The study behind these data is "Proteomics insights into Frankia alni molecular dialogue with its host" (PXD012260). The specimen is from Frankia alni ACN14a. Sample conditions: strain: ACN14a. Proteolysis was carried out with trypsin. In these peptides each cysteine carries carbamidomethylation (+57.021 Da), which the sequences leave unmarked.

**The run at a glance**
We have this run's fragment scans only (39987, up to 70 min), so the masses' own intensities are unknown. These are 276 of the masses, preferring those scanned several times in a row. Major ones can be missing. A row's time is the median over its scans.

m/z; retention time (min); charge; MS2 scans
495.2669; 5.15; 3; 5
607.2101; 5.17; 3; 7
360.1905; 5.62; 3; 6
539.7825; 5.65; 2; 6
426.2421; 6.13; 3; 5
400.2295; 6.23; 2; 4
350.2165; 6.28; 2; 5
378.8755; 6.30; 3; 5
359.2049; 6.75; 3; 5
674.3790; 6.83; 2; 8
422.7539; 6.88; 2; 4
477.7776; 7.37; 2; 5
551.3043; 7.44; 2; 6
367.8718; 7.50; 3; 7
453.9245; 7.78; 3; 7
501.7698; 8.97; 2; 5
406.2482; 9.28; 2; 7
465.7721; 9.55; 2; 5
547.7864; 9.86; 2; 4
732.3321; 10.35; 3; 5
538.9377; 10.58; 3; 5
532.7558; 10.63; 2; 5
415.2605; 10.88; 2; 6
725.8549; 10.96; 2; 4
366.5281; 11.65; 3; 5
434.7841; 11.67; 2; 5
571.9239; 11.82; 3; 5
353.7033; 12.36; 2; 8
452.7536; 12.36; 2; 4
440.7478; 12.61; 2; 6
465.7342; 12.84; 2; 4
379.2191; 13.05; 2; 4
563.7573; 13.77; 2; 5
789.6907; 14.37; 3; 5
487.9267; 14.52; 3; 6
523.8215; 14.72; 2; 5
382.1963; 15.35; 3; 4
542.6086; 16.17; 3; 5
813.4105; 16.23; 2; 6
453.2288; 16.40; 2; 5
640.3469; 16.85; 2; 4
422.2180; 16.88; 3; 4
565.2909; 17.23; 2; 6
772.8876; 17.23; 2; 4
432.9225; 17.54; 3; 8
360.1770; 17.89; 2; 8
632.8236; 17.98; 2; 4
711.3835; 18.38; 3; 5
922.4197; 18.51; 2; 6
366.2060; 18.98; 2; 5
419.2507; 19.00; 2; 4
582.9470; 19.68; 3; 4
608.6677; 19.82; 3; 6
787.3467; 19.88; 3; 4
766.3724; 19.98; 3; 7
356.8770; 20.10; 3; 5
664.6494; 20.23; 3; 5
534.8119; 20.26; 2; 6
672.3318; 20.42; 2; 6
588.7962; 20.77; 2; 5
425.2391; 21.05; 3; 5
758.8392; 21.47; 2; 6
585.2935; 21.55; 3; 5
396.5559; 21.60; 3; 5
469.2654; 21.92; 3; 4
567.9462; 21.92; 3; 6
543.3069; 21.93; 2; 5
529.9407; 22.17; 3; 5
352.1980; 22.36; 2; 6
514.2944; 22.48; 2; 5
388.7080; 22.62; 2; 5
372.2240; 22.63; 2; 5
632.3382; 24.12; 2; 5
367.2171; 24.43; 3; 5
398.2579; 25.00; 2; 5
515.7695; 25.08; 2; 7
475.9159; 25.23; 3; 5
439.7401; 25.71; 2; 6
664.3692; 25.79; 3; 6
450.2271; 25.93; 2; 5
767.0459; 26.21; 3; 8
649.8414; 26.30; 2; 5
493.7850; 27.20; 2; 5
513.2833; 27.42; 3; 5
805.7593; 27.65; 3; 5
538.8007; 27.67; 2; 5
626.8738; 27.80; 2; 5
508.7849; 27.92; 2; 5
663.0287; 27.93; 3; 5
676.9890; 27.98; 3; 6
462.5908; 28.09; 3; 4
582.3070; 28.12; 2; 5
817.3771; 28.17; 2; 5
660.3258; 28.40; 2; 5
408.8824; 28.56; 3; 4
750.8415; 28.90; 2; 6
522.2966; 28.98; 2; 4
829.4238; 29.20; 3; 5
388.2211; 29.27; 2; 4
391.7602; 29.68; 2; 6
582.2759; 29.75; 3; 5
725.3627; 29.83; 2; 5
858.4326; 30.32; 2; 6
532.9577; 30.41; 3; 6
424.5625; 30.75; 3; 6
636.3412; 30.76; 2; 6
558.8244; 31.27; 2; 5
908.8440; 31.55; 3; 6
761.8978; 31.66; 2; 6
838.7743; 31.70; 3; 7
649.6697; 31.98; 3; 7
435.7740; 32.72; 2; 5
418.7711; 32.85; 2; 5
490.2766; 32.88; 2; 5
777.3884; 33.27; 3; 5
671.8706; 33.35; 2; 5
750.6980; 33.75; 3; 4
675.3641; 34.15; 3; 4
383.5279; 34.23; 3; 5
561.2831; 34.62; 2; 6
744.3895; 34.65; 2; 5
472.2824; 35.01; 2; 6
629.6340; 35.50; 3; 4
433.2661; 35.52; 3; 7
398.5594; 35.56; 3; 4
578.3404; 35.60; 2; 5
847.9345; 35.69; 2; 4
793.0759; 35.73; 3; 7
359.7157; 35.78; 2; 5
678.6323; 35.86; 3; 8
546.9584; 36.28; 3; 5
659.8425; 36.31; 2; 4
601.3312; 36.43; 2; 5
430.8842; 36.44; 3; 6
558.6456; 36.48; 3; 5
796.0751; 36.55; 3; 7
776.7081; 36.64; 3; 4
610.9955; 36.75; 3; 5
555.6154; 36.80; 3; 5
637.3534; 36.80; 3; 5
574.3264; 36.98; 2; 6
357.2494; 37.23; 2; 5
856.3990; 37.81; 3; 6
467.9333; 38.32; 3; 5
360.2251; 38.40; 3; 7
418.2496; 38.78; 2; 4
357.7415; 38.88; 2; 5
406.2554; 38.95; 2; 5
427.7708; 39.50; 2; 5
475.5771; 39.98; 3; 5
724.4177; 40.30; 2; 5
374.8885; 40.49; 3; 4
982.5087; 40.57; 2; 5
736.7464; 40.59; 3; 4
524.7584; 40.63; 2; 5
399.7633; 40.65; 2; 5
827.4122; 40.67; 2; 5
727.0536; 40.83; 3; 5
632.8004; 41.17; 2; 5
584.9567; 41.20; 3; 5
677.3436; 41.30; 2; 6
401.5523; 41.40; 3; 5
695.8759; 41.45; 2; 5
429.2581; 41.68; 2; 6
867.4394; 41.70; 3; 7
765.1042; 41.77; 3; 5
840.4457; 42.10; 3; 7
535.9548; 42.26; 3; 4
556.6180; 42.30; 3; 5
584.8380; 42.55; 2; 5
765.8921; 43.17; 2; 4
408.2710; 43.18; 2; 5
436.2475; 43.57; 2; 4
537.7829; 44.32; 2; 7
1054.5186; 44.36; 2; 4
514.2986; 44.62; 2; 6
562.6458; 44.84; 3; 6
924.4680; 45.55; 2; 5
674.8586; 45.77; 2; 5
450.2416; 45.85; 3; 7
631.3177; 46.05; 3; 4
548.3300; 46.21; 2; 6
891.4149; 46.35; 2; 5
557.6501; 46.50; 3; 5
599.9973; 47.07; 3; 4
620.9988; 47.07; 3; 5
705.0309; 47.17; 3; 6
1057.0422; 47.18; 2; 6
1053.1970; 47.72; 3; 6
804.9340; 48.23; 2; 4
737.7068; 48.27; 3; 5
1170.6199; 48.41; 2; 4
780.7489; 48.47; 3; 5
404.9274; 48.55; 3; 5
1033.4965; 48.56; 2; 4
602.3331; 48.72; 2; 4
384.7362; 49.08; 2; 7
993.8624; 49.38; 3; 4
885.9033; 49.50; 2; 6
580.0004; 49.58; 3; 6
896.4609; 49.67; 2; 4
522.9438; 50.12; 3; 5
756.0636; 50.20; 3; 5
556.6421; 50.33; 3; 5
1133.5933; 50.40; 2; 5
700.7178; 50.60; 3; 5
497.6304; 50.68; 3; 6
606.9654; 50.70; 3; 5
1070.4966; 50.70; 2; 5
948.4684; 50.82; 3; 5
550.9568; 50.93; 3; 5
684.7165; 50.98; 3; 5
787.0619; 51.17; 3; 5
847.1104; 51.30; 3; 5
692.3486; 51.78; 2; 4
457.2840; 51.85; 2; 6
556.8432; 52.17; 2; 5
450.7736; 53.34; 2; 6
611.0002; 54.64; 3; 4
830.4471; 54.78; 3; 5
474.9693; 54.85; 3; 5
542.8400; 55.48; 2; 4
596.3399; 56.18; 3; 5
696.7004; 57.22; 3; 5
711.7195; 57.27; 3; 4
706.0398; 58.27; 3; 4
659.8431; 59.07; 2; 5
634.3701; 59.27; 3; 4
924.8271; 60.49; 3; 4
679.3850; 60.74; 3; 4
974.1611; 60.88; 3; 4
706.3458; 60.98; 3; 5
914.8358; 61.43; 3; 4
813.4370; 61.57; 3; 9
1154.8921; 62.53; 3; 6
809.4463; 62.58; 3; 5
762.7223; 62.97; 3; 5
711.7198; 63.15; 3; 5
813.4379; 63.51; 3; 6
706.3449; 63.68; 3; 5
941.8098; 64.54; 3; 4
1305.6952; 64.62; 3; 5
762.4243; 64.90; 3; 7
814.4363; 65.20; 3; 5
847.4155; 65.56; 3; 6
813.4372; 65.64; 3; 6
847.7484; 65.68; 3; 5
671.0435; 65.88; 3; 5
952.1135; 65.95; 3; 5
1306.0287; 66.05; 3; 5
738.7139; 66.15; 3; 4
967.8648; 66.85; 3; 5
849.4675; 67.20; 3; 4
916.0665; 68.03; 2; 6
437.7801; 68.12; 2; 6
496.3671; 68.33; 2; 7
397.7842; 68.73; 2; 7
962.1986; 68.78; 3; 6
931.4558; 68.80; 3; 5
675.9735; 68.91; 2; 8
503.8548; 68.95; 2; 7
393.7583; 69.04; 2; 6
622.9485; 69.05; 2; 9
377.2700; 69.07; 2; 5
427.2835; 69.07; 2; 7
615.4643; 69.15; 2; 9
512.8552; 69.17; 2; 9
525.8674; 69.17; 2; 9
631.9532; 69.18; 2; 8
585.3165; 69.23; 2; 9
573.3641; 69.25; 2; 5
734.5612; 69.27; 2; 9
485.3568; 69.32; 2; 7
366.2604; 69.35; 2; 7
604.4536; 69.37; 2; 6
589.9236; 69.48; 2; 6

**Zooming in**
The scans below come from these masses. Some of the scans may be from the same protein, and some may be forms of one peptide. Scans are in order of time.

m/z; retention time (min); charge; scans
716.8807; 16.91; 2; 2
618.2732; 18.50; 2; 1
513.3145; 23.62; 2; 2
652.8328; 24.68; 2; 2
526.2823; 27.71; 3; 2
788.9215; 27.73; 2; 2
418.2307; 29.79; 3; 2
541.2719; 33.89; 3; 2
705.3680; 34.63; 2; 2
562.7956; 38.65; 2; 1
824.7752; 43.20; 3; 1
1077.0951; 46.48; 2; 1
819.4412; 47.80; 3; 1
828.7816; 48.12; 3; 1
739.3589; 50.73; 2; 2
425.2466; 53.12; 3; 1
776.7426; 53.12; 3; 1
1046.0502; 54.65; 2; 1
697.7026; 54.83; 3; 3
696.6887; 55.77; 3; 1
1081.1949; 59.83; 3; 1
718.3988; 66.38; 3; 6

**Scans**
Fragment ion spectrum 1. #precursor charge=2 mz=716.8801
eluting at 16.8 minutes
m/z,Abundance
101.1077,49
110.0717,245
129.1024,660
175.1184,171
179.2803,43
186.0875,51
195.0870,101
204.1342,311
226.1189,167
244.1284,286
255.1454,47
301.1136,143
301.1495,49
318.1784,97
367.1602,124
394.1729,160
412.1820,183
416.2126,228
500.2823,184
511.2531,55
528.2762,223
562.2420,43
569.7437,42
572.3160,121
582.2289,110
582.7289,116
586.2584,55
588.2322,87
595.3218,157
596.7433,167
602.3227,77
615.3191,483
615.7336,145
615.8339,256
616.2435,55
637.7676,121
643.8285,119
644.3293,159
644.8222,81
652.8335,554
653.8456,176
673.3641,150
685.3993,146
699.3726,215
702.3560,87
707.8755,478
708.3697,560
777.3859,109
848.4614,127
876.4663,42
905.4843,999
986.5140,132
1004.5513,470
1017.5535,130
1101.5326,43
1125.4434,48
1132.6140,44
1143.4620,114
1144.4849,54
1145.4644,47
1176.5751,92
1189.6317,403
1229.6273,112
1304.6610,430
Interpreted peaks: 204.13 = y_2 +GK; 416.21 = y_4 +PD; 572.32 = y_5 +R; 685.40 = y_6 +L; 848.46 = y_7 +Y; 905.48 = y_8 +G; 1004.55 = y_9 +V; 1132.61 = y_10 +Q; 1189.63 = y_11 +G; 595.32 = y_11^2; 1304.66 = y_12 +D; 652.83 = y_12^2; 244.13 = b_2 +KD; 301.15 = b_3 +G; 528.28 = b_5 +QV; 1017.55 = b_9; 1229.63 = b_11 +PD; 615.32 = b_11^2; 643.83 = b_12^2 +G; 129.10 = y_1-H2O; 226.12 = b_2-H2O; 412.18 = b_4-NH3; 511.25 = b_5-NH3; 101.11 = a_1; 500.28 = a_5; 707.88 = p-H2O^2; 708.37 = p-NH3^2; 186.09 = int(GQ); 301.11 = int(DGQ); 644.33 = b_12^2 isotope
Putative peptide: KDGQVGYLRPDGK - 0.99

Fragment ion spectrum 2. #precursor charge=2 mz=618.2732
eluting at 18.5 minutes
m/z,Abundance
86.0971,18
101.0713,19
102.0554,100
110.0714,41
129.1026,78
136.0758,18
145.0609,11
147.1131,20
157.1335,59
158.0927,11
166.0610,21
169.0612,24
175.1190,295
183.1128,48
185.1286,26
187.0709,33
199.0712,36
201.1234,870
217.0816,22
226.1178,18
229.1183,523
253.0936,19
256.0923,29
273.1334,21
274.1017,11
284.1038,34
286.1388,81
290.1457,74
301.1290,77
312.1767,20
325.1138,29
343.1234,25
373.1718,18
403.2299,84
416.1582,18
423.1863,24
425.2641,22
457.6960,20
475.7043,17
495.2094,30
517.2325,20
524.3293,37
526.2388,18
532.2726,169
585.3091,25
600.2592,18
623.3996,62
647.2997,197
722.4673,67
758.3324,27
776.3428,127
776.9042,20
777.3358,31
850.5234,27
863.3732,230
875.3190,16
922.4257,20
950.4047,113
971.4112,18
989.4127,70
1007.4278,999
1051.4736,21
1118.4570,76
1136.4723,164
Interpreted peaks: 175.12 = y_1 +R; 290.15 = y_2 +D; 403.23 = y_3 +L; 532.27 = y_4 +E; 647.30 = y_5 +D; 776.34 = y_6 +E; 863.37 = y_7 +S; 950.40 = y_8 +S; 475.70 = y_8^2; 1007.43 = y_9 +G; 1136.47 = y_10 +E; 229.12 = b_2 +VE; 286.14 = b_3 +G; 373.17 = b_4 +S; 158.09 = y_1-NH3; 758.33 = y_6-H2O; 423.19 = y_7-H2O^2; 989.41 = y_9-H2O; 495.21 = y_9-H2O^2; 1118.46 = y_10-H2O; 201.12 = a_2; 145.06 = int(GS); 169.06 = int(EG-H2O); 187.07 = int(EG); 199.07 = int(SE-H2O); 217.08 = int(SE); 256.09 = int(EGS-H2O); 274.10 = int(EGS); 86.10 = imm. L/I; 102.06 = imm. E
Putative peptide: VEGSSEDELDR - 0.99
Probable second peptide in the scan: YHDADGTDKQVVVIHR (3+), giving 301.13 = b_2; 312.18 = y_2; 416.16 = b_3; 425.26 = y_3; 524.33 = y_4; 623.40 = y_5; 722.47 = y_6; 850.52 = y_7; 875.32 = b_8

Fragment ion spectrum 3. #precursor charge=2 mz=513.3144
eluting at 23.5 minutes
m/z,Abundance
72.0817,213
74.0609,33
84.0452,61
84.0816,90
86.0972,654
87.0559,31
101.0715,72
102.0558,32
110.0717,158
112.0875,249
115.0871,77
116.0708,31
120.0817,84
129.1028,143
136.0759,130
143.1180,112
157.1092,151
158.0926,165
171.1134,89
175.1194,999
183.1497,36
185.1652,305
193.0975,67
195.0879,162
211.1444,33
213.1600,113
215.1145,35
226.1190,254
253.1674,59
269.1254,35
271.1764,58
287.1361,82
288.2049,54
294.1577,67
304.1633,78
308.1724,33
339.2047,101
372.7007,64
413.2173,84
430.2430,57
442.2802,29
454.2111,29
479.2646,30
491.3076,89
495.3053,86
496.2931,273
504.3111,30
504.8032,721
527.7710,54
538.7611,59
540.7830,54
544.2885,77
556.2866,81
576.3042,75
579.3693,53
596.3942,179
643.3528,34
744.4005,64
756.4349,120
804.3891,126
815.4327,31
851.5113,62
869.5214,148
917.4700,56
Interpreted peaks: 175.12 = y_1 +R; 430.24 = y_4 +PTG; 544.29 = y_5 +N; 643.35 = y_6 +V; 756.43 = y_7 +L; 869.52 = y_8 +L; 596.39 = b_5; 851.51 = b_8 +PTG; 157.11 = y_1-H2O; 158.09 = y_1-NH3; 215.11 = y_2-NH3; 413.22 = y_4-NH3; 253.17 = b_2-NH3; 579.37 = b_5-NH3; 504.31 = p-H2O^2; 504.80 = p-NH3^2; 185.17 = int(LV-CO); 213.16 = int(LV); 72.08 = imm. V; 74.06 = imm. T; 86.10 = imm. L/I; 87.06 = imm. N; 112.09 = imm. R-NH3
Putative peptide: RLLVNPTGR - 0.99

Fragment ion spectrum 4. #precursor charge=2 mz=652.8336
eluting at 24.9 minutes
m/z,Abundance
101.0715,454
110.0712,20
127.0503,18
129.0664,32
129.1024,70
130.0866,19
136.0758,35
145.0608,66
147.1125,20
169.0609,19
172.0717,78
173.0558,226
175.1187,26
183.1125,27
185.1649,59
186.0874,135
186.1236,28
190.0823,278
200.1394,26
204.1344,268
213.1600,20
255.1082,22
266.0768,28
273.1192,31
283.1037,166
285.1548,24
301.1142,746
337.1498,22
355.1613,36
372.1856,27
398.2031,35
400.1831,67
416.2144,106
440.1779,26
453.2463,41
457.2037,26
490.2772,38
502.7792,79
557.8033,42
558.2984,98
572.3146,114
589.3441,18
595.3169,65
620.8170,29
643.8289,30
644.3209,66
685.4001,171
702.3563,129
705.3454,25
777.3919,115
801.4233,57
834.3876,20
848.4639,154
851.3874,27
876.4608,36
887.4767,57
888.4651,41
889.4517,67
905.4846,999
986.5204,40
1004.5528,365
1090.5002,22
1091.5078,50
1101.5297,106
Compared with scan 1, the neutral mass is about 128.09 Da lighter. Recurring here: that scan's y_2, y_4, y_5, y_6, y_7, y_8, y_9 and y_11^2. Shifted by that mass: that scan's b_3 to 173.06 (b_2 here), b_5 to 400.18 (b_4 here), b_9 to 889.45 (b_8 here), b_11 to 1101.53 (b_10 here).
Interpreted peaks: 147.11 = y_1 +K; 204.13 = y_2 +G; 416.21 = y_4 +PD; 572.31 = y_5 +R; 685.40 = y_6 +L; 848.46 = y_7 +Y; 905.48 = y_8 +G; 453.25 = y_8^2; 1004.55 = y_9 +V; 502.78 = y_9^2; 595.32 = y_11^2 +GQ; 173.06 = b_2 +DG; 301.11 = b_3 +Q; 400.18 = b_4 +V; 457.20 = b_5 +G; 889.45 = b_8 +YLR; 1101.53 = b_10 +PD; 129.10 = y_1-H2O; 130.09 = y_1-NH3; 186.12 = y_2-H2O; 398.20 = y_4-H2O; 887.48 = y_8-H2O; 888.47 = y_8-NH3; 557.80 = y_10-H2O^2; 558.30 = y_10-NH3^2; 283.10 = b_3-H2O; 440.18 = b_5-NH3; 145.06 = a_2; 273.12 = a_3; 372.19 = a_4; 643.83 = p-H2O^2; 644.32 = p-NH3^2; 186.09 = int(GQ); 285.15 = int(GQV); 490.28 = int(GYLR); 101.07 = imm. Q; 136.08 = imm. Y
Putative peptide: DGQVGYLRPDGK - 0.99

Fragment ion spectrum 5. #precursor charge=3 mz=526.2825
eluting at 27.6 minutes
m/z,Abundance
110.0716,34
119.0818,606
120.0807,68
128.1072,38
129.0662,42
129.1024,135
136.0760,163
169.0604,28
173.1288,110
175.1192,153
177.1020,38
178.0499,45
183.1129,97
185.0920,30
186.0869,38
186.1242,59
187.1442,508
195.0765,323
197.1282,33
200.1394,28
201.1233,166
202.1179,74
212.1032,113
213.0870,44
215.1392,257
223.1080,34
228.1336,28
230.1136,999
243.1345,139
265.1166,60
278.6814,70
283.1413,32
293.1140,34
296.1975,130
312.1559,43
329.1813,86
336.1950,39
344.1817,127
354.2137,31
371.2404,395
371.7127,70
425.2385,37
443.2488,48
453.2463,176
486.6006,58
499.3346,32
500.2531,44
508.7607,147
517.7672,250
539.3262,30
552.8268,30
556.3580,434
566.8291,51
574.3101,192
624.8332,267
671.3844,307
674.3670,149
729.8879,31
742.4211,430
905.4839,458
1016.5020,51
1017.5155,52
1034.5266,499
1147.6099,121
Interpreted peaks: 175.12 = y_1 +R; 371.24 = y_3 +PV; 186.12 = y_3^2; 499.33 = y_4 +K; 556.36 = y_5 +G; 278.68 = y_5^2; 671.38 = y_6 +D; 336.20 = y_6^2; 742.42 = y_7 +A; 371.71 = y_7^2; 905.48 = y_8 +Y; 453.25 = y_8^2; 1034.53 = y_9 +E; 517.77 = y_9^2; 1147.61 = y_10 +I; 574.31 = y_10^2; 624.83 = y_11^2 +T; 674.37 = y_12^2 +V; 230.11 = b_2 +TQ; 329.18 = b_3 +V; 354.21 = y_3-NH3; 539.33 = y_5-NH3; 508.76 = y_9-H2O^2; 729.89 = y_13-NH3^2; 212.10 = b_2-H2O; 213.09 = b_2-NH3; 312.16 = b_3-NH3; 202.12 = a_2; 173.13 = int(VT-CO); 183.11 = int(VT-H2O); 187.14 = int(TI-CO); 197.13 = int(PV); 200.14 = int(QV-CO); 201.12 = int(VT); 215.14 = int(TI); 228.13 = int(QV); 243.13 = int(IE); 265.12 = int(EY-CO); 293.11 = int(EY); 344.18 = int(TIE); 443.25 = int(VTIE); 136.08 = imm. Y
Putative peptide: TQVTIEYADGKPVR - 0.99

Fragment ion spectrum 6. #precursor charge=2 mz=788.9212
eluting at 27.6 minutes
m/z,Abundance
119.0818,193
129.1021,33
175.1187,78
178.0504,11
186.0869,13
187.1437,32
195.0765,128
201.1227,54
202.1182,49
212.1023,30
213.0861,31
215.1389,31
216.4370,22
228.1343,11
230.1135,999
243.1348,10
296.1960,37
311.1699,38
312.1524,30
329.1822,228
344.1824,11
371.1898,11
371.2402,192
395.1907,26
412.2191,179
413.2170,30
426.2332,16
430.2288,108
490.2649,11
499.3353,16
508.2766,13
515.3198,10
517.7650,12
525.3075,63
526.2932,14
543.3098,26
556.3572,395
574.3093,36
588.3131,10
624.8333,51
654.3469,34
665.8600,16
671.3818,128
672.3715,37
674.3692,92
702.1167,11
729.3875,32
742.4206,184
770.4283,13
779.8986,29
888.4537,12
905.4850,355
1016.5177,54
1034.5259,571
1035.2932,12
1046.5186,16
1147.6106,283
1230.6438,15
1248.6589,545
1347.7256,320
Same neutral mass as scan 5, at another charge and at about the same time. The peaks in common include scan 5's y_7, y_8, y_9, y_9^2, y_10, y_10^2, y_11^2 and y_12^2.
Interpreted peaks: 175.12 = y_1 +R; 371.24 = y_3 +PV; 499.34 = y_4 +K; 556.36 = y_5 +G; 671.38 = y_6 +D; 742.42 = y_7 +A; 905.49 = y_8 +Y; 1034.53 = y_9 +E; 517.77 = y_9^2; 1147.61 = y_10 +I; 574.31 = y_10^2; 1248.66 = y_11 +T; 624.83 = y_11^2; 1347.73 = y_12 +V; 674.37 = y_12^2; 230.11 = b_2 +TQ; 329.18 = b_3 +V; 430.23 = b_4 +T; 543.31 = b_5 +I; 1016.52 = y_9-H2O; 1230.64 = y_11-H2O; 665.86 = y_12-NH3^2; 729.39 = y_13-H2O^2; 212.10 = b_2-H2O; 213.09 = b_2-NH3; 311.17 = b_3-H2O; 312.15 = b_3-NH3; 412.22 = b_4-H2O; 525.31 = b_5-H2O; 654.35 = b_6-H2O; 888.45 = b_8-H2O; 202.12 = a_2; 515.32 = a_5; 187.14 = int(TI-CO); 201.12 = int(VT); 215.14 = int(TI); 228.13 = int(QV); 243.13 = int(IE); 344.18 = int(TIE)
Putative peptide: TQVTIEYADGKPVR - 0.99

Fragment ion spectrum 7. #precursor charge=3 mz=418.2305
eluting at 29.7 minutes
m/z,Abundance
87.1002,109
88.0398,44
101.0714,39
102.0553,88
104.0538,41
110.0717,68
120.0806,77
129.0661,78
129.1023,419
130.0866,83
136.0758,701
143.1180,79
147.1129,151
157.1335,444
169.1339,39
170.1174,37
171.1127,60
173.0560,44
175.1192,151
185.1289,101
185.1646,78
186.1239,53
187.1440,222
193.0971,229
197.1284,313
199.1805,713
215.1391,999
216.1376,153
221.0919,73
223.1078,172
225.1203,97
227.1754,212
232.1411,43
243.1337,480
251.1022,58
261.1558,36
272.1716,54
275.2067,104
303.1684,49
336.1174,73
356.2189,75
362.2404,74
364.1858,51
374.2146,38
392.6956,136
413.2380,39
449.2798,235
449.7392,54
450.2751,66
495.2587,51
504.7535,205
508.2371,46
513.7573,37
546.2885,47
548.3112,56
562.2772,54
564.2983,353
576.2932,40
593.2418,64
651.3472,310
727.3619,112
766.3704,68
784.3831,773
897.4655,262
Interpreted peaks: 147.11 = y_1 +K; 275.21 = y_2 +K; 362.24 = y_3 +S; 564.30 = y_5 +DS; 727.36 = y_6 +Y; 364.19 = y_6^2; 784.38 = y_7 +G; 392.70 = y_7^2; 897.47 = y_8 +I; 513.76 = y_9^2 +E; 227.18 = b_2 +IL; 356.22 = b_3 +E; 129.10 = y_1-H2O; 130.09 = y_1-NH3; 216.14 = y_4-H2O^2; 546.29 = y_5-H2O; 766.37 = y_7-H2O; 504.75 = y_9-H2O^2; 199.18 = a_2; 143.12 = int(IG-CO); 171.11 = int(IG); 193.10 = int(GY-CO); 215.14 = int(LE-CO); 221.09 = int(GY); 243.13 = int(LE); 303.17 = int(SSK); 336.12 = int(GYD); 413.24 = int(LEIG); 88.04 = imm. D; 102.06 = imm. E; 136.08 = imm. Y
Putative peptide: ILEIGYDSSKK - 0.99

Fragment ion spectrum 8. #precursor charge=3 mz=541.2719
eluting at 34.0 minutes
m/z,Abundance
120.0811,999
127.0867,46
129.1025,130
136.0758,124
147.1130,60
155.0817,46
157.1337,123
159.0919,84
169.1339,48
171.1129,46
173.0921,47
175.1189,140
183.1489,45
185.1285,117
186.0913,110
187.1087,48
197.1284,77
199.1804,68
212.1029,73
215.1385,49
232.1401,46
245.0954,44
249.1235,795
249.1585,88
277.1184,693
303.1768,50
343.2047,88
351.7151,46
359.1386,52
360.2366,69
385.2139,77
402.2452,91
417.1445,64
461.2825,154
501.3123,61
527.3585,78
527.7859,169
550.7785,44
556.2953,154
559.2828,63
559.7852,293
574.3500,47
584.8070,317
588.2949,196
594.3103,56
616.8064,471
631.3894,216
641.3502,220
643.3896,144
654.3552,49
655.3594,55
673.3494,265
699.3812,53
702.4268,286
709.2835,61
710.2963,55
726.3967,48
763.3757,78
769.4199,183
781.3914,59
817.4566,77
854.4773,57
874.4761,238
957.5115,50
Interpreted peaks: 147.11 = y_1 +K; 360.24 = y_3 +GR; 461.28 = y_4 +T; 631.39 = y_6 +GL; 702.43 = y_7 +A; 351.72 = y_7^2; 817.46 = y_8 +D; 874.48 = y_9 +G; 559.79 = y_11^2 +PM(ox); 588.29 = y_12^2 +G; 616.81 = y_13^2 +G; 673.35 = y_14^2 +I; 277.12 = b_2 +FE; 129.10 = y_1-H2O; 957.51 = y_10-CH4SO; 527.79 = y_11-CH4SO^2; 550.78 = y_11-H2O^2; 556.30 = y_12-CH4SO^2; 584.81 = y_13-CH4SO^2; 641.35 = y_14-CH4SO^2; 249.12 = a_2; 127.09 = int(GP-CO); 155.08 = int(GP); 171.11 = int(IG); 197.13 = int(LT-H2O); 212.10 = int(GGP); 215.14 = int(LT); 245.10 = int(PM(ox)); 359.14 = int(GGPM(ox)); 417.14 = int(PM(ox)GD); 120.08 = imm. F
Putative peptide: FEIGGPM(ox)GDAGLTGRK - 0.99
Probable second peptide in the scan: ATFDM(ox)VVAGR (2+), giving 173.09 = b_2; 175.12 = y_1; 232.14 = y_2; 303.18 = y_3; 402.25 = y_4; 501.31 = y_5; 763.38 = y_7

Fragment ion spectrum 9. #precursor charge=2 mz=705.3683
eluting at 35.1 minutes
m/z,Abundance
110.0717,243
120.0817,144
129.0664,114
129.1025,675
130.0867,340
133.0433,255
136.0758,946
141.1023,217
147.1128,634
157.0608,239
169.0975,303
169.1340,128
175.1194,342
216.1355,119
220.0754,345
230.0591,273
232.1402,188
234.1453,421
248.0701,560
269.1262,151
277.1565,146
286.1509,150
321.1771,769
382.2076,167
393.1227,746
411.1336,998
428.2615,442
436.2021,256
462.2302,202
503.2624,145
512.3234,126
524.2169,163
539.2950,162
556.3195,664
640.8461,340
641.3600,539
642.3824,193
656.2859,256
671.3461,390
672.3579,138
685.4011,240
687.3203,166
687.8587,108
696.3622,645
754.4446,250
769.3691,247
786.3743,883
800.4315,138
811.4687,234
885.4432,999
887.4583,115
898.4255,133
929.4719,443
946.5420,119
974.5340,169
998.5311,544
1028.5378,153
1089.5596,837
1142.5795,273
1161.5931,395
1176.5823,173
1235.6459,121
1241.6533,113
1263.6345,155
Interpreted peaks: 147.11 = y_1 +K; 234.15 = y_2 +S; 321.18 = y_3 +S; 436.20 = y_4 +D; 656.29 = y_6 +GY; 769.37 = y_7 +I; 898.43 = y_8 +E; 640.85 = y_11^2 +RIL; 286.15 = b_2 +ER; 512.32 = b_4 +IL; 641.36 = b_5 +E; 754.44 = b_6 +I; 811.47 = b_7 +G; 974.53 = b_8 +Y; 1089.56 = b_9 +D; 1176.58 = b_10 +S; 1263.63 = b_11 +S; 129.10 = y_1-H2O; 130.09 = y_1-NH3; 216.14 = y_2-H2O; 269.13 = b_2-NH3; 382.21 = b_3-NH3; 946.54 = a_8; 696.36 = p-H2O^2; 136.08 = imm. Y
Putative peptide: ERILEIGYDSSK - 0.99
Probable second peptide in the scan: CSYLVDDQPVGR (2+), giving 175.12 = y_1; 232.14 = y_2; 248.07 = b_2; 411.13 = b_3; 428.26 = y_4; 524.22 = b_4; 556.32 = y_5; 671.35 = y_6; 786.37 = y_7; 885.44 = y_8; 998.53 = y_9; 1161.59 = y_10

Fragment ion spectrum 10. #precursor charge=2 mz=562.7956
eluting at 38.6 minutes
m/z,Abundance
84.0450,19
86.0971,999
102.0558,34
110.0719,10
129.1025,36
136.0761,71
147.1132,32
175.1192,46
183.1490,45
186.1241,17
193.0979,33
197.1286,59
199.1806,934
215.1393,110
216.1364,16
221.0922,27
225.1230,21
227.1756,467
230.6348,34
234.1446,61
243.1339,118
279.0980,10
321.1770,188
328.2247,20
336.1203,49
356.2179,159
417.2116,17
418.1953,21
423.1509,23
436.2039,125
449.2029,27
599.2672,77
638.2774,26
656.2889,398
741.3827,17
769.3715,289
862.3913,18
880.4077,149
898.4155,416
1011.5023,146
Compared with scan 7, this peptide measures about 128.09 Da lighter. Shared peaks include that scan's b_2, b_3 and y_1. Moved by the same mass: that scan's y_3 to 234.14 (y_2 here), y_5 to 436.20 (y_4 here), y_6 to 599.27 (y_5 here), y_7 to 656.29 (y_6 here), y_8 to 769.37 (y_7 here).
Interpreted peaks: 147.11 = y_1 +K; 234.14 = y_2 +S; 321.18 = y_3 +S; 436.20 = y_4 +D; 599.27 = y_5 +Y; 656.29 = y_6 +G; 769.37 = y_7 +I; 898.42 = y_8 +E; 1011.50 = y_9 +L; 227.18 = b_2 +IL; 356.22 = b_3 +E; 129.10 = y_1-H2O; 216.14 = y_2-H2O; 418.20 = y_4-H2O; 638.28 = y_6-H2O; 880.41 = y_8-H2O; 199.18 = a_2; 328.22 = a_3; 193.10 = int(GY-CO); 215.14 = int(LE-CO); 221.09 = int(GY); 225.12 = int(LE-H2O); 243.13 = int(LE); 279.10 = int(YD); 336.12 = int(GYD); 423.15 = int(GYDS); 449.20 = int(IGYD); 84.05 = imm. E-H2O; 86.10 = imm. L/I; 102.06 = imm. E; 136.08 = imm. Y
Putative peptide: ILEIGYDSSK - 0.99

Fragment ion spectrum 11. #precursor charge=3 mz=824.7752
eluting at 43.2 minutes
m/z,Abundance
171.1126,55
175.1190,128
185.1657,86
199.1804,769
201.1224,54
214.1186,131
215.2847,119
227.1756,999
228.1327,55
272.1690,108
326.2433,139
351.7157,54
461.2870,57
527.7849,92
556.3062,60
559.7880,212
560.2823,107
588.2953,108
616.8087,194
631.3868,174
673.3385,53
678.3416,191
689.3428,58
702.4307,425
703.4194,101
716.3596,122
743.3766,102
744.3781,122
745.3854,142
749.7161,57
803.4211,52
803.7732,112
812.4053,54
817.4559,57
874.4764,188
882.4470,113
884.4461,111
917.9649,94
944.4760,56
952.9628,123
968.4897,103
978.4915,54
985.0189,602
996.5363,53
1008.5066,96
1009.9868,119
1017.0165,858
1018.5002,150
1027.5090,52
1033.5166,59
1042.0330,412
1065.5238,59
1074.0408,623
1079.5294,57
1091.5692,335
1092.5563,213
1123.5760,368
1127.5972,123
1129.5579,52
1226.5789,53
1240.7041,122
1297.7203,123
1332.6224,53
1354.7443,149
Against scan 8, this peptide measures about 850.51 Da heavier. Recurring here: scan 8's y_7, y_7^2, y_8, y_9, y_11^2, y_12^2, y_13^2 and y_14^2.
Interpreted peaks: 461.29 = y_4; 631.39 = y_6 +GL; 702.43 = y_7 +A; 351.72 = y_7^2; 817.46 = y_8 +D; 874.48 = y_9 +G; 559.79 = y_11^2 +PM(ox); 588.30 = y_12^2 +G; 616.81 = y_13^2 +G; 673.34 = y_14^2 +I; 917.96 = y_18^2; 968.49 = y_19^2 +T; 1017.02 = y_20^2 +P; 1074.04 = y_21^2 +N; 716.36 = y_21^3; 1123.58 = y_22^2 +V; 227.18 = b_2 +LL; 326.24 = b_3 +V; 1240.70 = b_11; 1297.72 = b_12 +G; 1354.74 = b_13 +G; 527.78 = y_11-CH4SO^2; 985.02 = y_20-CH4SO^2; 1008.51 = y_20-NH3^2; 1042.03 = y_21-CH4SO^2; 1065.52 = y_21-NH3^2; 1091.57 = y_22-CH4SO^2; 199.18 = a_2; 171.11 = int(IG); 214.12 = int(VN); 228.13 = int(IGG)
Putative peptide: LLVNPTGRFEIGGPM(ox)GDAGLTGRK - 0.99

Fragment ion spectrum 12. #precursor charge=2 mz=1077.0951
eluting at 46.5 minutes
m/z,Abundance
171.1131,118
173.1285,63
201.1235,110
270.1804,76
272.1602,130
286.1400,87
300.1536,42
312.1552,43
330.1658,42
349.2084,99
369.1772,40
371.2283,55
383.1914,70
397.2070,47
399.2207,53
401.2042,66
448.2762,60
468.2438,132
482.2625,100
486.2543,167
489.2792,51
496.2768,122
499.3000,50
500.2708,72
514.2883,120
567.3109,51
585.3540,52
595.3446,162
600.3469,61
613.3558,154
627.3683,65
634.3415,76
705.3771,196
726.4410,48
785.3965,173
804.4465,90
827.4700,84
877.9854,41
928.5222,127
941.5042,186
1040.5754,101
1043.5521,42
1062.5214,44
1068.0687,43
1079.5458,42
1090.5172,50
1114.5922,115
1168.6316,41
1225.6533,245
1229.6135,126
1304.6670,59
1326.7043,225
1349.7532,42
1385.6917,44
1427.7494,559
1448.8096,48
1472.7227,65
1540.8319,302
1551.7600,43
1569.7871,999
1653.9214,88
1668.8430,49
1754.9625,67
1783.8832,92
Interpreted peaks: 349.21 = y_3 +TTK; 448.28 = y_4 +V; 634.34 = y_6 +GE; 705.38 = y_7 +A; 804.45 = y_8 +V; 941.50 = y_9 +H; 1040.58 = y_10 +V; 1168.63 = y_11 +Q; 1225.65 = y_12 +G; 1326.70 = y_13 +T; 1427.75 = y_14 +T; 1540.83 = y_15 +I; 1653.92 = y_16 +L; 827.47 = y_16^2; 1754.96 = y_17 +T; 877.99 = y_17^2; 171.11 = b_2 +VA; 270.18 = b_3 +V; 399.22 = b_4 +E; 500.27 = b_5 +T; 613.36 = b_6 +L; 726.44 = b_7 +I; 1349.75 = b_13; 1448.81 = b_14 +V; 482.26 = b_5-H2O; 595.34 = b_6-H2O; 371.23 = a_4; 173.13 = int(VT-CO); 201.12 = int(VT); 286.14 = int(GEV); 300.15 = int(AVE); 312.16 = int(VET-H2O); 330.17 = int(VET); 401.20 = int(AVET)
Putative peptide: VAVETLITTGQVHVAGEVTTK - 0.99

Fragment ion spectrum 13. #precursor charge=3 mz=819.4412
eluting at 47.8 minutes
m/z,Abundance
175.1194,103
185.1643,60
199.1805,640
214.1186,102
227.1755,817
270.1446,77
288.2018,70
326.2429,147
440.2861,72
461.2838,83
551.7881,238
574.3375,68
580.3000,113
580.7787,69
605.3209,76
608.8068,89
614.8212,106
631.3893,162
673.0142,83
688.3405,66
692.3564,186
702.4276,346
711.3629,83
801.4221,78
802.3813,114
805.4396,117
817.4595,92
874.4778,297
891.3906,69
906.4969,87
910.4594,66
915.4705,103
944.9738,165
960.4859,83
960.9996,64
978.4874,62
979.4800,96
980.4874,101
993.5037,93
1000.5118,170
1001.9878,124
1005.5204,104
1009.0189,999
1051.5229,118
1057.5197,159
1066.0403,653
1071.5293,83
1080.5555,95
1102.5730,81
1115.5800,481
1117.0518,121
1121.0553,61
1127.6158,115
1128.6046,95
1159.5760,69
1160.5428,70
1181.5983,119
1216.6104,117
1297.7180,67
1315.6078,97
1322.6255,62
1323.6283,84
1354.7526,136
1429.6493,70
Compared with scan 11, this peptide measures about 16.00 Da lighter. Recurring here: that scan's b_3, b_12, b_13, y_4, y_6, y_7, y_8 and y_9. Moved by the same mass, divided by the ion's charge: scan 11's y_11^2 to 551.79, y_12^2 to 580.30, y_13^2 to 608.81, y_19^2 to 960.49, y_20^2 to 1009.02.
Interpreted peaks: 461.28 = y_4; 631.39 = y_6 +GL; 702.43 = y_7 +A; 817.46 = y_8 +D; 874.48 = y_9 +G; 1005.52 = y_10 +M; 1102.57 = y_11 +P; 551.79 = y_11^2; 1159.58 = y_12 +G; 580.30 = y_12^2; 1216.61 = y_13 +G; 608.81 = y_13^2; 960.49 = y_19^2; 1009.02 = y_20^2 +P; 1066.04 = y_21^2 +N; 1115.58 = y_22^2 +V; 227.18 = b_2 +LL; 326.24 = b_3 +V; 440.29 = b_4 +N; 1127.62 = b_10; 1297.72 = b_12 +IG; 1354.75 = b_13 +G; 1000.51 = y_20-NH3^2; 1057.52 = y_21-NH3^2; 199.18 = a_2; 214.12 = int(VN); 688.34 = int(PTGRFE)
Putative peptide: LLVNPTGRFEIGGPMGDAGLTGRK - 0.99
Probable second peptide in the scan: MSGDLSSNVTVSVTSSTISSNVASK (3+), giving 692.36 = y_7; 805.44 = y_8; 891.39 = b_9; 1080.56 = y_11; 1181.60 = y_12

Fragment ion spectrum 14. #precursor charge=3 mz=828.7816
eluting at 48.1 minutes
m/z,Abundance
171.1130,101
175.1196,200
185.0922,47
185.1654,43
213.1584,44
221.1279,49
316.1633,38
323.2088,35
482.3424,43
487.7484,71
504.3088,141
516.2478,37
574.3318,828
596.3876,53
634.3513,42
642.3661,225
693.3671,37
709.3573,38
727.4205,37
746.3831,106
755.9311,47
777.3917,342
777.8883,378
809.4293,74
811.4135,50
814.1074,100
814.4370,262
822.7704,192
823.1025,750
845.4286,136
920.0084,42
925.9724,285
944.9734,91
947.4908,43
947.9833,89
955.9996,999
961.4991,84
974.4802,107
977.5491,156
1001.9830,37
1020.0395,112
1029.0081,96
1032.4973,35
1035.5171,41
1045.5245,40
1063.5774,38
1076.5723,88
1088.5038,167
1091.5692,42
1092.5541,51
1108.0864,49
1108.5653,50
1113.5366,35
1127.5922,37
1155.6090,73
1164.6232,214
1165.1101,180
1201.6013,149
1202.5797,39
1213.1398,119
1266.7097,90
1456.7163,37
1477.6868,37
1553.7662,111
Interpreted peaks: 175.12 = y_1 +R; 574.33 = y_6; 746.38 = y_8 +GD; 974.48 = y_10 +PM; 487.75 = y_10^2; 516.25 = y_11^2 +G; 1088.50 = y_12 +G; 1201.60 = y_13 +I; 944.97 = y_19^2; 1001.98 = y_20^2 +N; 1108.09 = y_22^2 +LV; 1164.62 = y_23^2 +L; 482.34 = b_4; 596.39 = b_5 +N; 504.31 = b_9^2; 642.37 = b_11^2 +FE; 727.42 = b_13^2 +IG; 755.93 = b_14^2 +G; 956.00 = b_18^2; 1020.04 = b_20^2 +AG; 1076.57 = b_21^2 +L; 1155.61 = b_23^2 +TG; 316.16 = y_3-NH3; 1266.71 = b_11-NH3; 947.49 = b_18-NH3^2; 822.77 = p-H2O^3; 823.10 = p-NH3^3; 171.11 = int(IG); 185.17 = int(LV-CO); 213.16 = int(LV)
Putative peptide: RLLVNPTGRFEIGGPMGDAGLTGR - 0.90

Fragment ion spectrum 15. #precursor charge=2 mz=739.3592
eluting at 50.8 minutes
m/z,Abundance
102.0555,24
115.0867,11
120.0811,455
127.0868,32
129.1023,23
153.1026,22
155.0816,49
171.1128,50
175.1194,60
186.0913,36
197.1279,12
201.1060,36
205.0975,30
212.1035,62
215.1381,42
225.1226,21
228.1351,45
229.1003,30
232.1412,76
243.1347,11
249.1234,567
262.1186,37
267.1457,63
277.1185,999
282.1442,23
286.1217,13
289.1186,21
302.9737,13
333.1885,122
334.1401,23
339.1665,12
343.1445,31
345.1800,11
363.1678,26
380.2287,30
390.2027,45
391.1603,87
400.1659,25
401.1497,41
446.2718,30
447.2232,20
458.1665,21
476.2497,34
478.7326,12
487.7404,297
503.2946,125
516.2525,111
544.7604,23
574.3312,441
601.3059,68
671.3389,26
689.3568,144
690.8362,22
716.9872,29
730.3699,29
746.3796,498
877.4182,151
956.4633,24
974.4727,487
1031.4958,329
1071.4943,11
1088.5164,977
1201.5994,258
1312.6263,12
Compared with scan 14, the neutral mass is about 1006.62 Da lighter. Shared peaks include that scan's y_1, y_6, y_8, y_10, y_10^2, y_11^2, y_12 and y_13.
Interpreted peaks: 175.12 = y_1 +R; 232.14 = y_2 +G; 333.19 = y_3 +T; 446.27 = y_4 +L; 503.29 = y_5 +G; 574.33 = y_6 +A; 689.36 = y_7 +D; 345.18 = y_7^2; 746.38 = y_8 +G; 877.42 = y_9 +M; 974.47 = y_10 +P; 487.74 = y_10^2; 1031.50 = y_11 +G; 516.25 = y_11^2; 1088.52 = y_12 +G; 544.76 = y_12^2; 1201.60 = y_13 +I; 277.12 = b_2 +FE; 390.20 = b_3 +I; 447.22 = b_4 +G; 956.46 = y_10-H2O; 478.73 = y_10-H2O^2; 1071.49 = y_12-NH3; 1312.63 = y_14-H2O; 249.12 = a_2; 127.09 = int(GP-CO); 155.08 = int(GP); 171.11 = int(IG); 197.13 = int(LT-H2O); 201.11 = int(PM-CO); 212.10 = int(GGP); 215.14 = int(LT); 225.12 = int(EI-H2O); 228.14 = int(IGG); 229.10 = int(PM); 243.13 = int(EI); 286.12 = int(GPM); 343.14 = int(GGPM); 401.15 = int(PMGD); 102.06 = imm. E; 120.08 = imm. F
Putative peptide: FEIGGPMGDAGLTGR - 0.99

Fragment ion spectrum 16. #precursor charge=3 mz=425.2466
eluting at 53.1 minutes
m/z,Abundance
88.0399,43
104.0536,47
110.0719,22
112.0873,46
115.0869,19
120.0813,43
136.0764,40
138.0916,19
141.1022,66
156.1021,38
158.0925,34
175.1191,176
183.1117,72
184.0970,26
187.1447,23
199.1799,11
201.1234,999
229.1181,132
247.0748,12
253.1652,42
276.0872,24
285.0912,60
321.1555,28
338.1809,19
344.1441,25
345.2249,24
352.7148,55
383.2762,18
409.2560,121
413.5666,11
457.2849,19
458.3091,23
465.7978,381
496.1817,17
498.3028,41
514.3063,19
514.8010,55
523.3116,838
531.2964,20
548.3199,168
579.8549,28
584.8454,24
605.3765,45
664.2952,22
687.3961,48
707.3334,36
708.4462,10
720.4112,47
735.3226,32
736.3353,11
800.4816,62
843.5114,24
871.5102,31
Interpreted peaks: 175.12 = y_1 +R; 338.18 = y_2 +Y; 548.32 = y_4 +PI; 352.71 = y_5^2 +R; 409.26 = y_6^2 +L; 465.80 = y_7^2 +L; 523.31 = y_8^2 +D; 579.85 = y_9^2 +L; 229.12 = b_2 +DL; 344.14 = b_3 +D; 158.09 = y_1-NH3; 321.16 = y_2-NH3; 531.30 = y_4-NH3; 687.40 = y_5-NH3; 800.48 = y_6-NH3; 457.28 = y_7-NH3^2; 514.31 = y_8-H2O^2; 514.80 = y_8-NH3^2; 88.04 = a_1; 201.12 = a_2; 383.28 = int(LLR); 498.30 = int(DLLR); 112.09 = imm. R-NH3; 136.08 = imm. Y
Putative peptide: DLDLLRPIYR - 0.99

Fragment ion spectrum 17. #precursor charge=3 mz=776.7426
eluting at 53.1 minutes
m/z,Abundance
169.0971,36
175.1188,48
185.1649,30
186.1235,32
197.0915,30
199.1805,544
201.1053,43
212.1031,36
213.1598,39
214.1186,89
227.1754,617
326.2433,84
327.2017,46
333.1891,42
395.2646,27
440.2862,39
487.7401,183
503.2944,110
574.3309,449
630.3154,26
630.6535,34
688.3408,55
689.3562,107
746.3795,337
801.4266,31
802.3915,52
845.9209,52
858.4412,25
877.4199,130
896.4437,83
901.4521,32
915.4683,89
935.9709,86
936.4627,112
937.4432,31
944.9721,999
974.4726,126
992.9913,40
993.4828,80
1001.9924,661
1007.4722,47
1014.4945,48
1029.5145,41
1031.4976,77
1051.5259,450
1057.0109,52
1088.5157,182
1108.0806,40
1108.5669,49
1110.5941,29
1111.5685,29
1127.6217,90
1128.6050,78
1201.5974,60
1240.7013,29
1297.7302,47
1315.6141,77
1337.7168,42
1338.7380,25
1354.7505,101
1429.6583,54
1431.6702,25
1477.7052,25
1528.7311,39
Against scan 13, the neutral mass is about 128.10 Da lighter. Shared peaks include scan 13's b_2, b_3, b_4, b_10, b_12 and b_13. Shifted by that mass: scan 13's y_4 to 333.19 (y_3 here), y_6 to 503.29 (y_5 here), y_7 to 574.33 (y_6 here), y_8 to 689.36 (y_7 here), y_9 to 746.38 (y_8 here).
Interpreted peaks: 175.12 = y_1 +R; 333.19 = y_3 +TG; 503.29 = y_5 +GL; 574.33 = y_6 +A; 689.36 = y_7 +D; 746.38 = y_8 +G; 877.42 = y_9 +M; 974.47 = y_10 +P; 487.74 = y_10^2; 1031.50 = y_11 +G; 1088.52 = y_12 +G; 1201.60 = y_13 +I; 1477.71 = y_15 +FE; 845.92 = y_17^2 +GR; 896.44 = y_18^2 +T; 944.97 = y_19^2 +P; 1001.99 = y_20^2 +N; 1051.53 = y_21^2 +V; 227.18 = b_2 +LL; 326.24 = b_3 +V; 440.29 = b_4 +N; 1127.62 = b_10; 1240.70 = b_11 +I; 1297.73 = b_12 +G; 1354.75 = b_13 +G; 935.97 = y_19-H2O^2; 936.46 = y_19-NH3^2; 992.99 = y_20-H2O^2; 993.48 = y_20-NH3^2; 1110.59 = b_10-NH3; 1337.72 = b_13-NH3; 199.18 = a_2; 185.16 = int(LV-CO); 186.12 = int(VN-CO); 212.10 = int(NP); 213.16 = int(LV); 214.12 = int(VN); 327.20 = int(LVN); 688.34 = int(PTGRFE)
Putative peptide: LLVNPTGRFEIGGPMGDAGLTGR - 0.99

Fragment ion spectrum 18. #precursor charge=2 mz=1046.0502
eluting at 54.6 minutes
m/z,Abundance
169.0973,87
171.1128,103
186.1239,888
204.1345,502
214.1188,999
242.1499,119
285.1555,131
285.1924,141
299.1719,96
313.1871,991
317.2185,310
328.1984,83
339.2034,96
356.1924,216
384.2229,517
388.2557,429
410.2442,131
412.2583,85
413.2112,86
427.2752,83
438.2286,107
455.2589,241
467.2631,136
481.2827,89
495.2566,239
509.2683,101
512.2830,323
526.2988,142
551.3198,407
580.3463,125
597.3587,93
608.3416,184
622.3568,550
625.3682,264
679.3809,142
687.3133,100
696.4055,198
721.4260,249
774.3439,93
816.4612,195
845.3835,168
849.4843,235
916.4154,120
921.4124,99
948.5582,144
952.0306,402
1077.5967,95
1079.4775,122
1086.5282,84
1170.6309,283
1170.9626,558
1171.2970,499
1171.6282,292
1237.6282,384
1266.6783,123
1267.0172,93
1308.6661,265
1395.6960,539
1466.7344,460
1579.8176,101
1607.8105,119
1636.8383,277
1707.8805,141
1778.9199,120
Interpreted peaks: 204.13 = y_2 +GK; 317.22 = y_3 +I; 388.26 = y_4 +A; 551.32 = y_5 +Y; 622.36 = y_6 +A; 721.43 = y_7 +V; 849.48 = y_8 +Q; 948.56 = y_9 +V; 1077.60 = y_10 +E; 1237.63 = y_11 +C; 1308.67 = y_12 +A; 1395.70 = y_13 +S; 1466.73 = y_14 +A; 1579.82 = y_15 +L; 1636.84 = y_16 +G; 1707.88 = y_17 +A; 1778.92 = y_18 +A; 214.12 = b_2 +NV; 313.19 = b_3 +V; 384.22 = b_4 +A; 455.26 = b_5 +A; 512.28 = b_6 +G; 625.37 = b_7 +L; 696.41 = b_8 +A; 495.26 = b_6-NH3; 608.34 = b_7-NH3; 679.38 = b_8-NH3; 186.12 = a_2; 285.19 = a_3; 171.11 = int(VA); 242.15 = int(VAA); 299.17 = int(QVA)
Putative peptide: NVVAAGLASACEVQVAYAIGK - 0.99

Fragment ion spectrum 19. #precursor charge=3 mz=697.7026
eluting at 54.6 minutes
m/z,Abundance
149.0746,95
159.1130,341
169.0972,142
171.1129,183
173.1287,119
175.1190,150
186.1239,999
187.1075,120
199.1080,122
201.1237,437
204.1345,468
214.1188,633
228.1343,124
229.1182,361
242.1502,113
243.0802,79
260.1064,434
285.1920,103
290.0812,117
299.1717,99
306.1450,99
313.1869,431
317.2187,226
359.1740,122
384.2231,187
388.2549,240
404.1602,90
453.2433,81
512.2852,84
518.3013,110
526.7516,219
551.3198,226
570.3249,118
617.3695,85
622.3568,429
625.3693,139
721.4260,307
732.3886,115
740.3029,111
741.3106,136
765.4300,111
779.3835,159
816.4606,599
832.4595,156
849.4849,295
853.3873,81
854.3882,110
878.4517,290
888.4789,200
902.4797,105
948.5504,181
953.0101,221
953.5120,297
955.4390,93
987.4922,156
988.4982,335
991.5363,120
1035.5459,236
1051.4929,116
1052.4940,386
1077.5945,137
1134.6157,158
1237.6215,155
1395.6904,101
Same neutral mass as scan 18, in a different charge state and at about the same time. Recurring here: that scan's y_5, y_6, y_7, y_8, y_9, y_10, y_11 and y_13.
Interpreted peaks: 204.13 = y_2 +GK; 317.22 = y_3 +I; 159.11 = y_3^2; 388.25 = y_4 +A; 551.32 = y_5 +Y; 622.36 = y_6 +A; 721.43 = y_7 +V; 849.48 = y_8 +Q; 948.55 = y_9 +V; 1077.59 = y_10 +E; 1237.62 = y_11 +C; 1395.69 = y_13 +SA; 214.12 = b_2 +NV; 313.19 = b_3 +V; 384.22 = b_4 +A; 512.29 = b_6 +AG; 625.37 = b_7 +L; 187.11 = y_2-NH3; 832.46 = y_8-NH3; 765.43 = b_9-H2O; 186.12 = a_2; 285.19 = a_3; 171.11 = int(VA); 201.12 = int(EV-CO); 228.13 = int(VQ); 229.12 = int(EV); 242.15 = int(VAA); 290.08 = int(CE); 299.17 = int(QVA); 306.15 = int(AYA)
Putative peptide: NVVAAGLASACEVQVAYAIGK - 0.99
Probable second peptide in the scan: MQVFGVDVGGSGIK (2+), giving 260.11 = b_2; 359.17 = b_3; 732.39 = y_8; 888.48 = y_10; 1035.55 = y_11; 1134.62 = y_12

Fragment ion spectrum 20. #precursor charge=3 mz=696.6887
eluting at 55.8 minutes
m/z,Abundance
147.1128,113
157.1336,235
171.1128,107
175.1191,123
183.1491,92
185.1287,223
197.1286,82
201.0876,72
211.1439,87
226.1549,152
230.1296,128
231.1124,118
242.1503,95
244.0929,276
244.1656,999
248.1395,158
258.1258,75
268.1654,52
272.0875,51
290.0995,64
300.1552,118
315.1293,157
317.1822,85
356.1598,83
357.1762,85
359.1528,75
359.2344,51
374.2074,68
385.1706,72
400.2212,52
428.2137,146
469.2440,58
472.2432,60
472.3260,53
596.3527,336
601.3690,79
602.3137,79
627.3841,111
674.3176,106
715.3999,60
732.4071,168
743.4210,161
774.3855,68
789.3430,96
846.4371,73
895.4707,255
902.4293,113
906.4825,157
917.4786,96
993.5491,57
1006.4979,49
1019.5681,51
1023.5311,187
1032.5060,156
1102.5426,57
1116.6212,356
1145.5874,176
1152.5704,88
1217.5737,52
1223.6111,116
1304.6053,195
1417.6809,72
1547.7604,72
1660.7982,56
Interpreted peaks: 147.11 = y_1 +K; 244.17 = y_2 +P; 602.31 = y_5 +KDD; 715.40 = y_6 +I; 846.44 = y_7 +M; 917.48 = y_8 +A; 1032.51 = y_9 +D; 1145.59 = y_10 +L; 1547.76 = y_14; 774.39 = y_14^2; 185.13 = b_2 +IA; 300.16 = b_3 +D; 428.21 = b_4 +Q; 226.15 = y_2-H2O; 157.13 = a_2; 400.22 = a_4; 272.09 = int(SDS-H2O); 290.10 = int(SDS); 315.13 = int(ADQ); 357.18 = int(DQI); 472.24 = int(IKDD)
Putative peptide: IADQISDSILDAMIKDDPK - 0.99

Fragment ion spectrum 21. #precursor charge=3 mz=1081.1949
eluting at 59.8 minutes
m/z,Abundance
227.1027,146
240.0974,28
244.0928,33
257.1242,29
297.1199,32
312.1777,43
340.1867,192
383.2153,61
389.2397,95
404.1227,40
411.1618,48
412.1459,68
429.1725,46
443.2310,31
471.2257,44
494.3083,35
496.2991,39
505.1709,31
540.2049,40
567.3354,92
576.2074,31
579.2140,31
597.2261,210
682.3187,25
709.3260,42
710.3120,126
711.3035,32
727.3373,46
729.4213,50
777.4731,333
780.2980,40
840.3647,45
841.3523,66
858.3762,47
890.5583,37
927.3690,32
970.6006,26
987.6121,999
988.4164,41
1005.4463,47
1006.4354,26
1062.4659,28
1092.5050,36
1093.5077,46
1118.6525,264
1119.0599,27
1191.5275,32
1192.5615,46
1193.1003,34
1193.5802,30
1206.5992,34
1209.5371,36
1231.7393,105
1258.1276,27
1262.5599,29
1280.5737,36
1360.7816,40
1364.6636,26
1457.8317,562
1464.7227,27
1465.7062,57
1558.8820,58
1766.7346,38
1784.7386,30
Interpreted peaks: 312.18 = y_2 +HR; 383.22 = y_3 +A; 496.30 = y_4 +L; 567.34 = y_5 +A; 777.47 = y_7 +PI; 389.24 = y_7^2; 890.56 = y_8 +L; 987.61 = y_9 +P; 494.31 = y_9^2; 1118.65 = y_10 +M; 1231.74 = y_11 +L; 1360.78 = y_12 +E; 1457.83 = y_13 +P; 729.42 = y_13^2; 1558.88 = y_14 +T; 1119.06 = y_20^2; 1258.13 = y_22^2 +MF; 1464.72 = y_26^2; 257.12 = b_3 +QGA; 429.17 = b_5 +GD; 727.34 = b_8 +QGL; 858.38 = b_9 +M; 1005.45 = b_10 +F; 1062.47 = b_11 +G; 1209.54 = b_12 +F; 1280.57 = b_13 +A; 1784.74 = b_17; 240.10 = b_3-NH3; 297.12 = b_4-NH3; 411.16 = b_5-H2O; 412.15 = b_5-NH3; 540.20 = b_6-NH3; 597.23 = b_7-NH3; 709.33 = b_8-H2O; 710.31 = b_8-NH3; 840.36 = b_9-H2O; 841.35 = b_9-NH3; 988.42 = b_10-NH3; 1191.53 = b_12-H2O; 1262.56 = b_13-H2O; 1766.73 = b_17-H2O; 227.10 = int(PE); 244.09 = int(DQ); 340.19 = int(PEL); 404.12 = int(CDQ); 471.23 = int(PELM); 505.17 = int(CDQT)
Putative peptide: QGAGDQGLMFGFACDQTPELMPLPIALAHR - 0.99

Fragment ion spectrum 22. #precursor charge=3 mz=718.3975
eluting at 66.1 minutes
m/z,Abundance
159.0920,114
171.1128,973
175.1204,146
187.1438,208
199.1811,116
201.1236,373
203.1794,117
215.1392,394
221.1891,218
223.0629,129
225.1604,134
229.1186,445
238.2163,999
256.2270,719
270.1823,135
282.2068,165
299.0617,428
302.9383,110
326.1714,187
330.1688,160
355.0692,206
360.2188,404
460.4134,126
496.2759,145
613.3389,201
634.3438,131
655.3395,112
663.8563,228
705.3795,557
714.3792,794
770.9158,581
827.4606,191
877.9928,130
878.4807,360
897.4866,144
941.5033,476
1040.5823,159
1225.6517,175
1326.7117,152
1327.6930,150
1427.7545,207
The same neutral mass as scan 12, at another charge, but 20 min later. Shared peaks include scan 12's y_7, y_9, y_10, y_12, y_13, y_14, y_16^2 and y_17^2.
Interpreted peaks: 634.34 = y_6; 705.38 = y_7 +A; 941.50 = y_9 +HV; 1040.58 = y_10 +V; 1225.65 = y_12 +GQ; 613.34 = y_12^2; 1326.71 = y_13 +T; 663.86 = y_13^2; 1427.75 = y_14 +T; 714.38 = y_14^2; 770.92 = y_15^2 +I; 827.46 = y_16^2 +L; 877.99 = y_17^2 +T; 171.11 = b_2 +VA; 270.18 = b_3 +V; 655.34 = y_13-NH3^2; 187.14 = int(TL-CO); 201.12 = int(VT); 215.14 = int(TL); 229.12 = int(VE); 330.17 = int(VET)
Putative peptide: VAVETLITTGQVHVAGEVTTK - 0.99

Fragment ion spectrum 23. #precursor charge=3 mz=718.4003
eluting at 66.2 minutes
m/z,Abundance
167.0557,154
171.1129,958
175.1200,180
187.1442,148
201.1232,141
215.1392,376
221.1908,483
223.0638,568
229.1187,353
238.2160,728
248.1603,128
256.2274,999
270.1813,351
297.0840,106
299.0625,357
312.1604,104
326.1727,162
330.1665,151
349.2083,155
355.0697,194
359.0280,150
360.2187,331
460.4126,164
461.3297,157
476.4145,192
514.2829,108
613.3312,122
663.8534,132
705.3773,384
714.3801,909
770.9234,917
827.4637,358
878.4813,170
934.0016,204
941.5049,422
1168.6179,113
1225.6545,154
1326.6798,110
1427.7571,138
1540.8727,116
The same neutral mass as scan 12, in a different charge state, but 20 min later. Recurring here: scan 12's b_2, b_3, y_3, y_7, y_9, y_12, y_14 and y_16^2.
Interpreted peaks: 248.16 = y_2 +TK; 349.21 = y_3 +T; 705.38 = y_7; 941.50 = y_9 +HV; 1225.65 = y_12 +GQV; 613.33 = y_12^2; 663.85 = y_13^2 +T; 1427.76 = y_14 +T; 714.38 = y_14^2; 770.92 = y_15^2 +I; 827.46 = y_16^2 +L; 171.11 = b_2 +VA; 270.18 = b_3 +V; 934.00 = y_18-NH3^2; 187.14 = int(TL-CO); 201.12 = int(VT); 215.14 = int(TL); 229.12 = int(VE); 330.17 = int(VET)
Putative peptide: VAVETLITTGQVHVAGEVTTK - 0.99

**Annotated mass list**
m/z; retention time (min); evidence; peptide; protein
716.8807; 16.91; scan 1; KDGQVGYLRPDGK; metK
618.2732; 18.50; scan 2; VEGSSEDELDR; metK
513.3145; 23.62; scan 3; RLLVNPTGR; metK
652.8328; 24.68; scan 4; DGQVGYLRPDGK; metK
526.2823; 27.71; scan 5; TQVTIEYADGKPVR; metK
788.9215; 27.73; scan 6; TQVTIEYADGKPVR; metK
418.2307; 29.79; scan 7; ILEIGYDSSKK; metK
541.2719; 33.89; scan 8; FEIGGPM(ox)GDAGLTGRK; metK
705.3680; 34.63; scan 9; ERILEIGYDSSK; metK
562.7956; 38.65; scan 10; ILEIGYDSSK; metK
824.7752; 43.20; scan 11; LLVNPTGRFEIGGPM(ox)GDAGLTGRK; metK
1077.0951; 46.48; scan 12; VAVETLITTGQVHVAGEVTTK; metK
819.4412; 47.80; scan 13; LLVNPTGRFEIGGPMGDAGLTGRK; metK
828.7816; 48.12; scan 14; RLLVNPTGRFEIGGPMGDAGLTGR; metK
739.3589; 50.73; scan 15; FEIGGPMGDAGLTGR; metK
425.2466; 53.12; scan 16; DLDLLRPIYR; a variant or close relative of metK
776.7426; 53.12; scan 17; LLVNPTGRFEIGGPMGDAGLTGR; metK
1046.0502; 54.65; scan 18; NVVAAGLASACEVQVAYAIGK; metK
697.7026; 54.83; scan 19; NVVAAGLASACEVQVAYAIGK; metK
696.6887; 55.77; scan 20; IADQISDSILDAMIKDDPK; metK
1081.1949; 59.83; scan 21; QGAGDQGLMFGFACDQTPELMPLPIALAHR; metK
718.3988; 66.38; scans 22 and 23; VAVETLITTGQVHVAGEVTTK; metK

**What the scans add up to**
- Scans 1, 2, 3, 4, 5, 6, 7, 8, 9, 10, 11, 12, 13, 14, 15, 16, 17, 18, 19, 20, 21, 22 and 23: 18 peptides of S-adenosylmethionine synthase (metK, Q0RF87) or of its close relatives.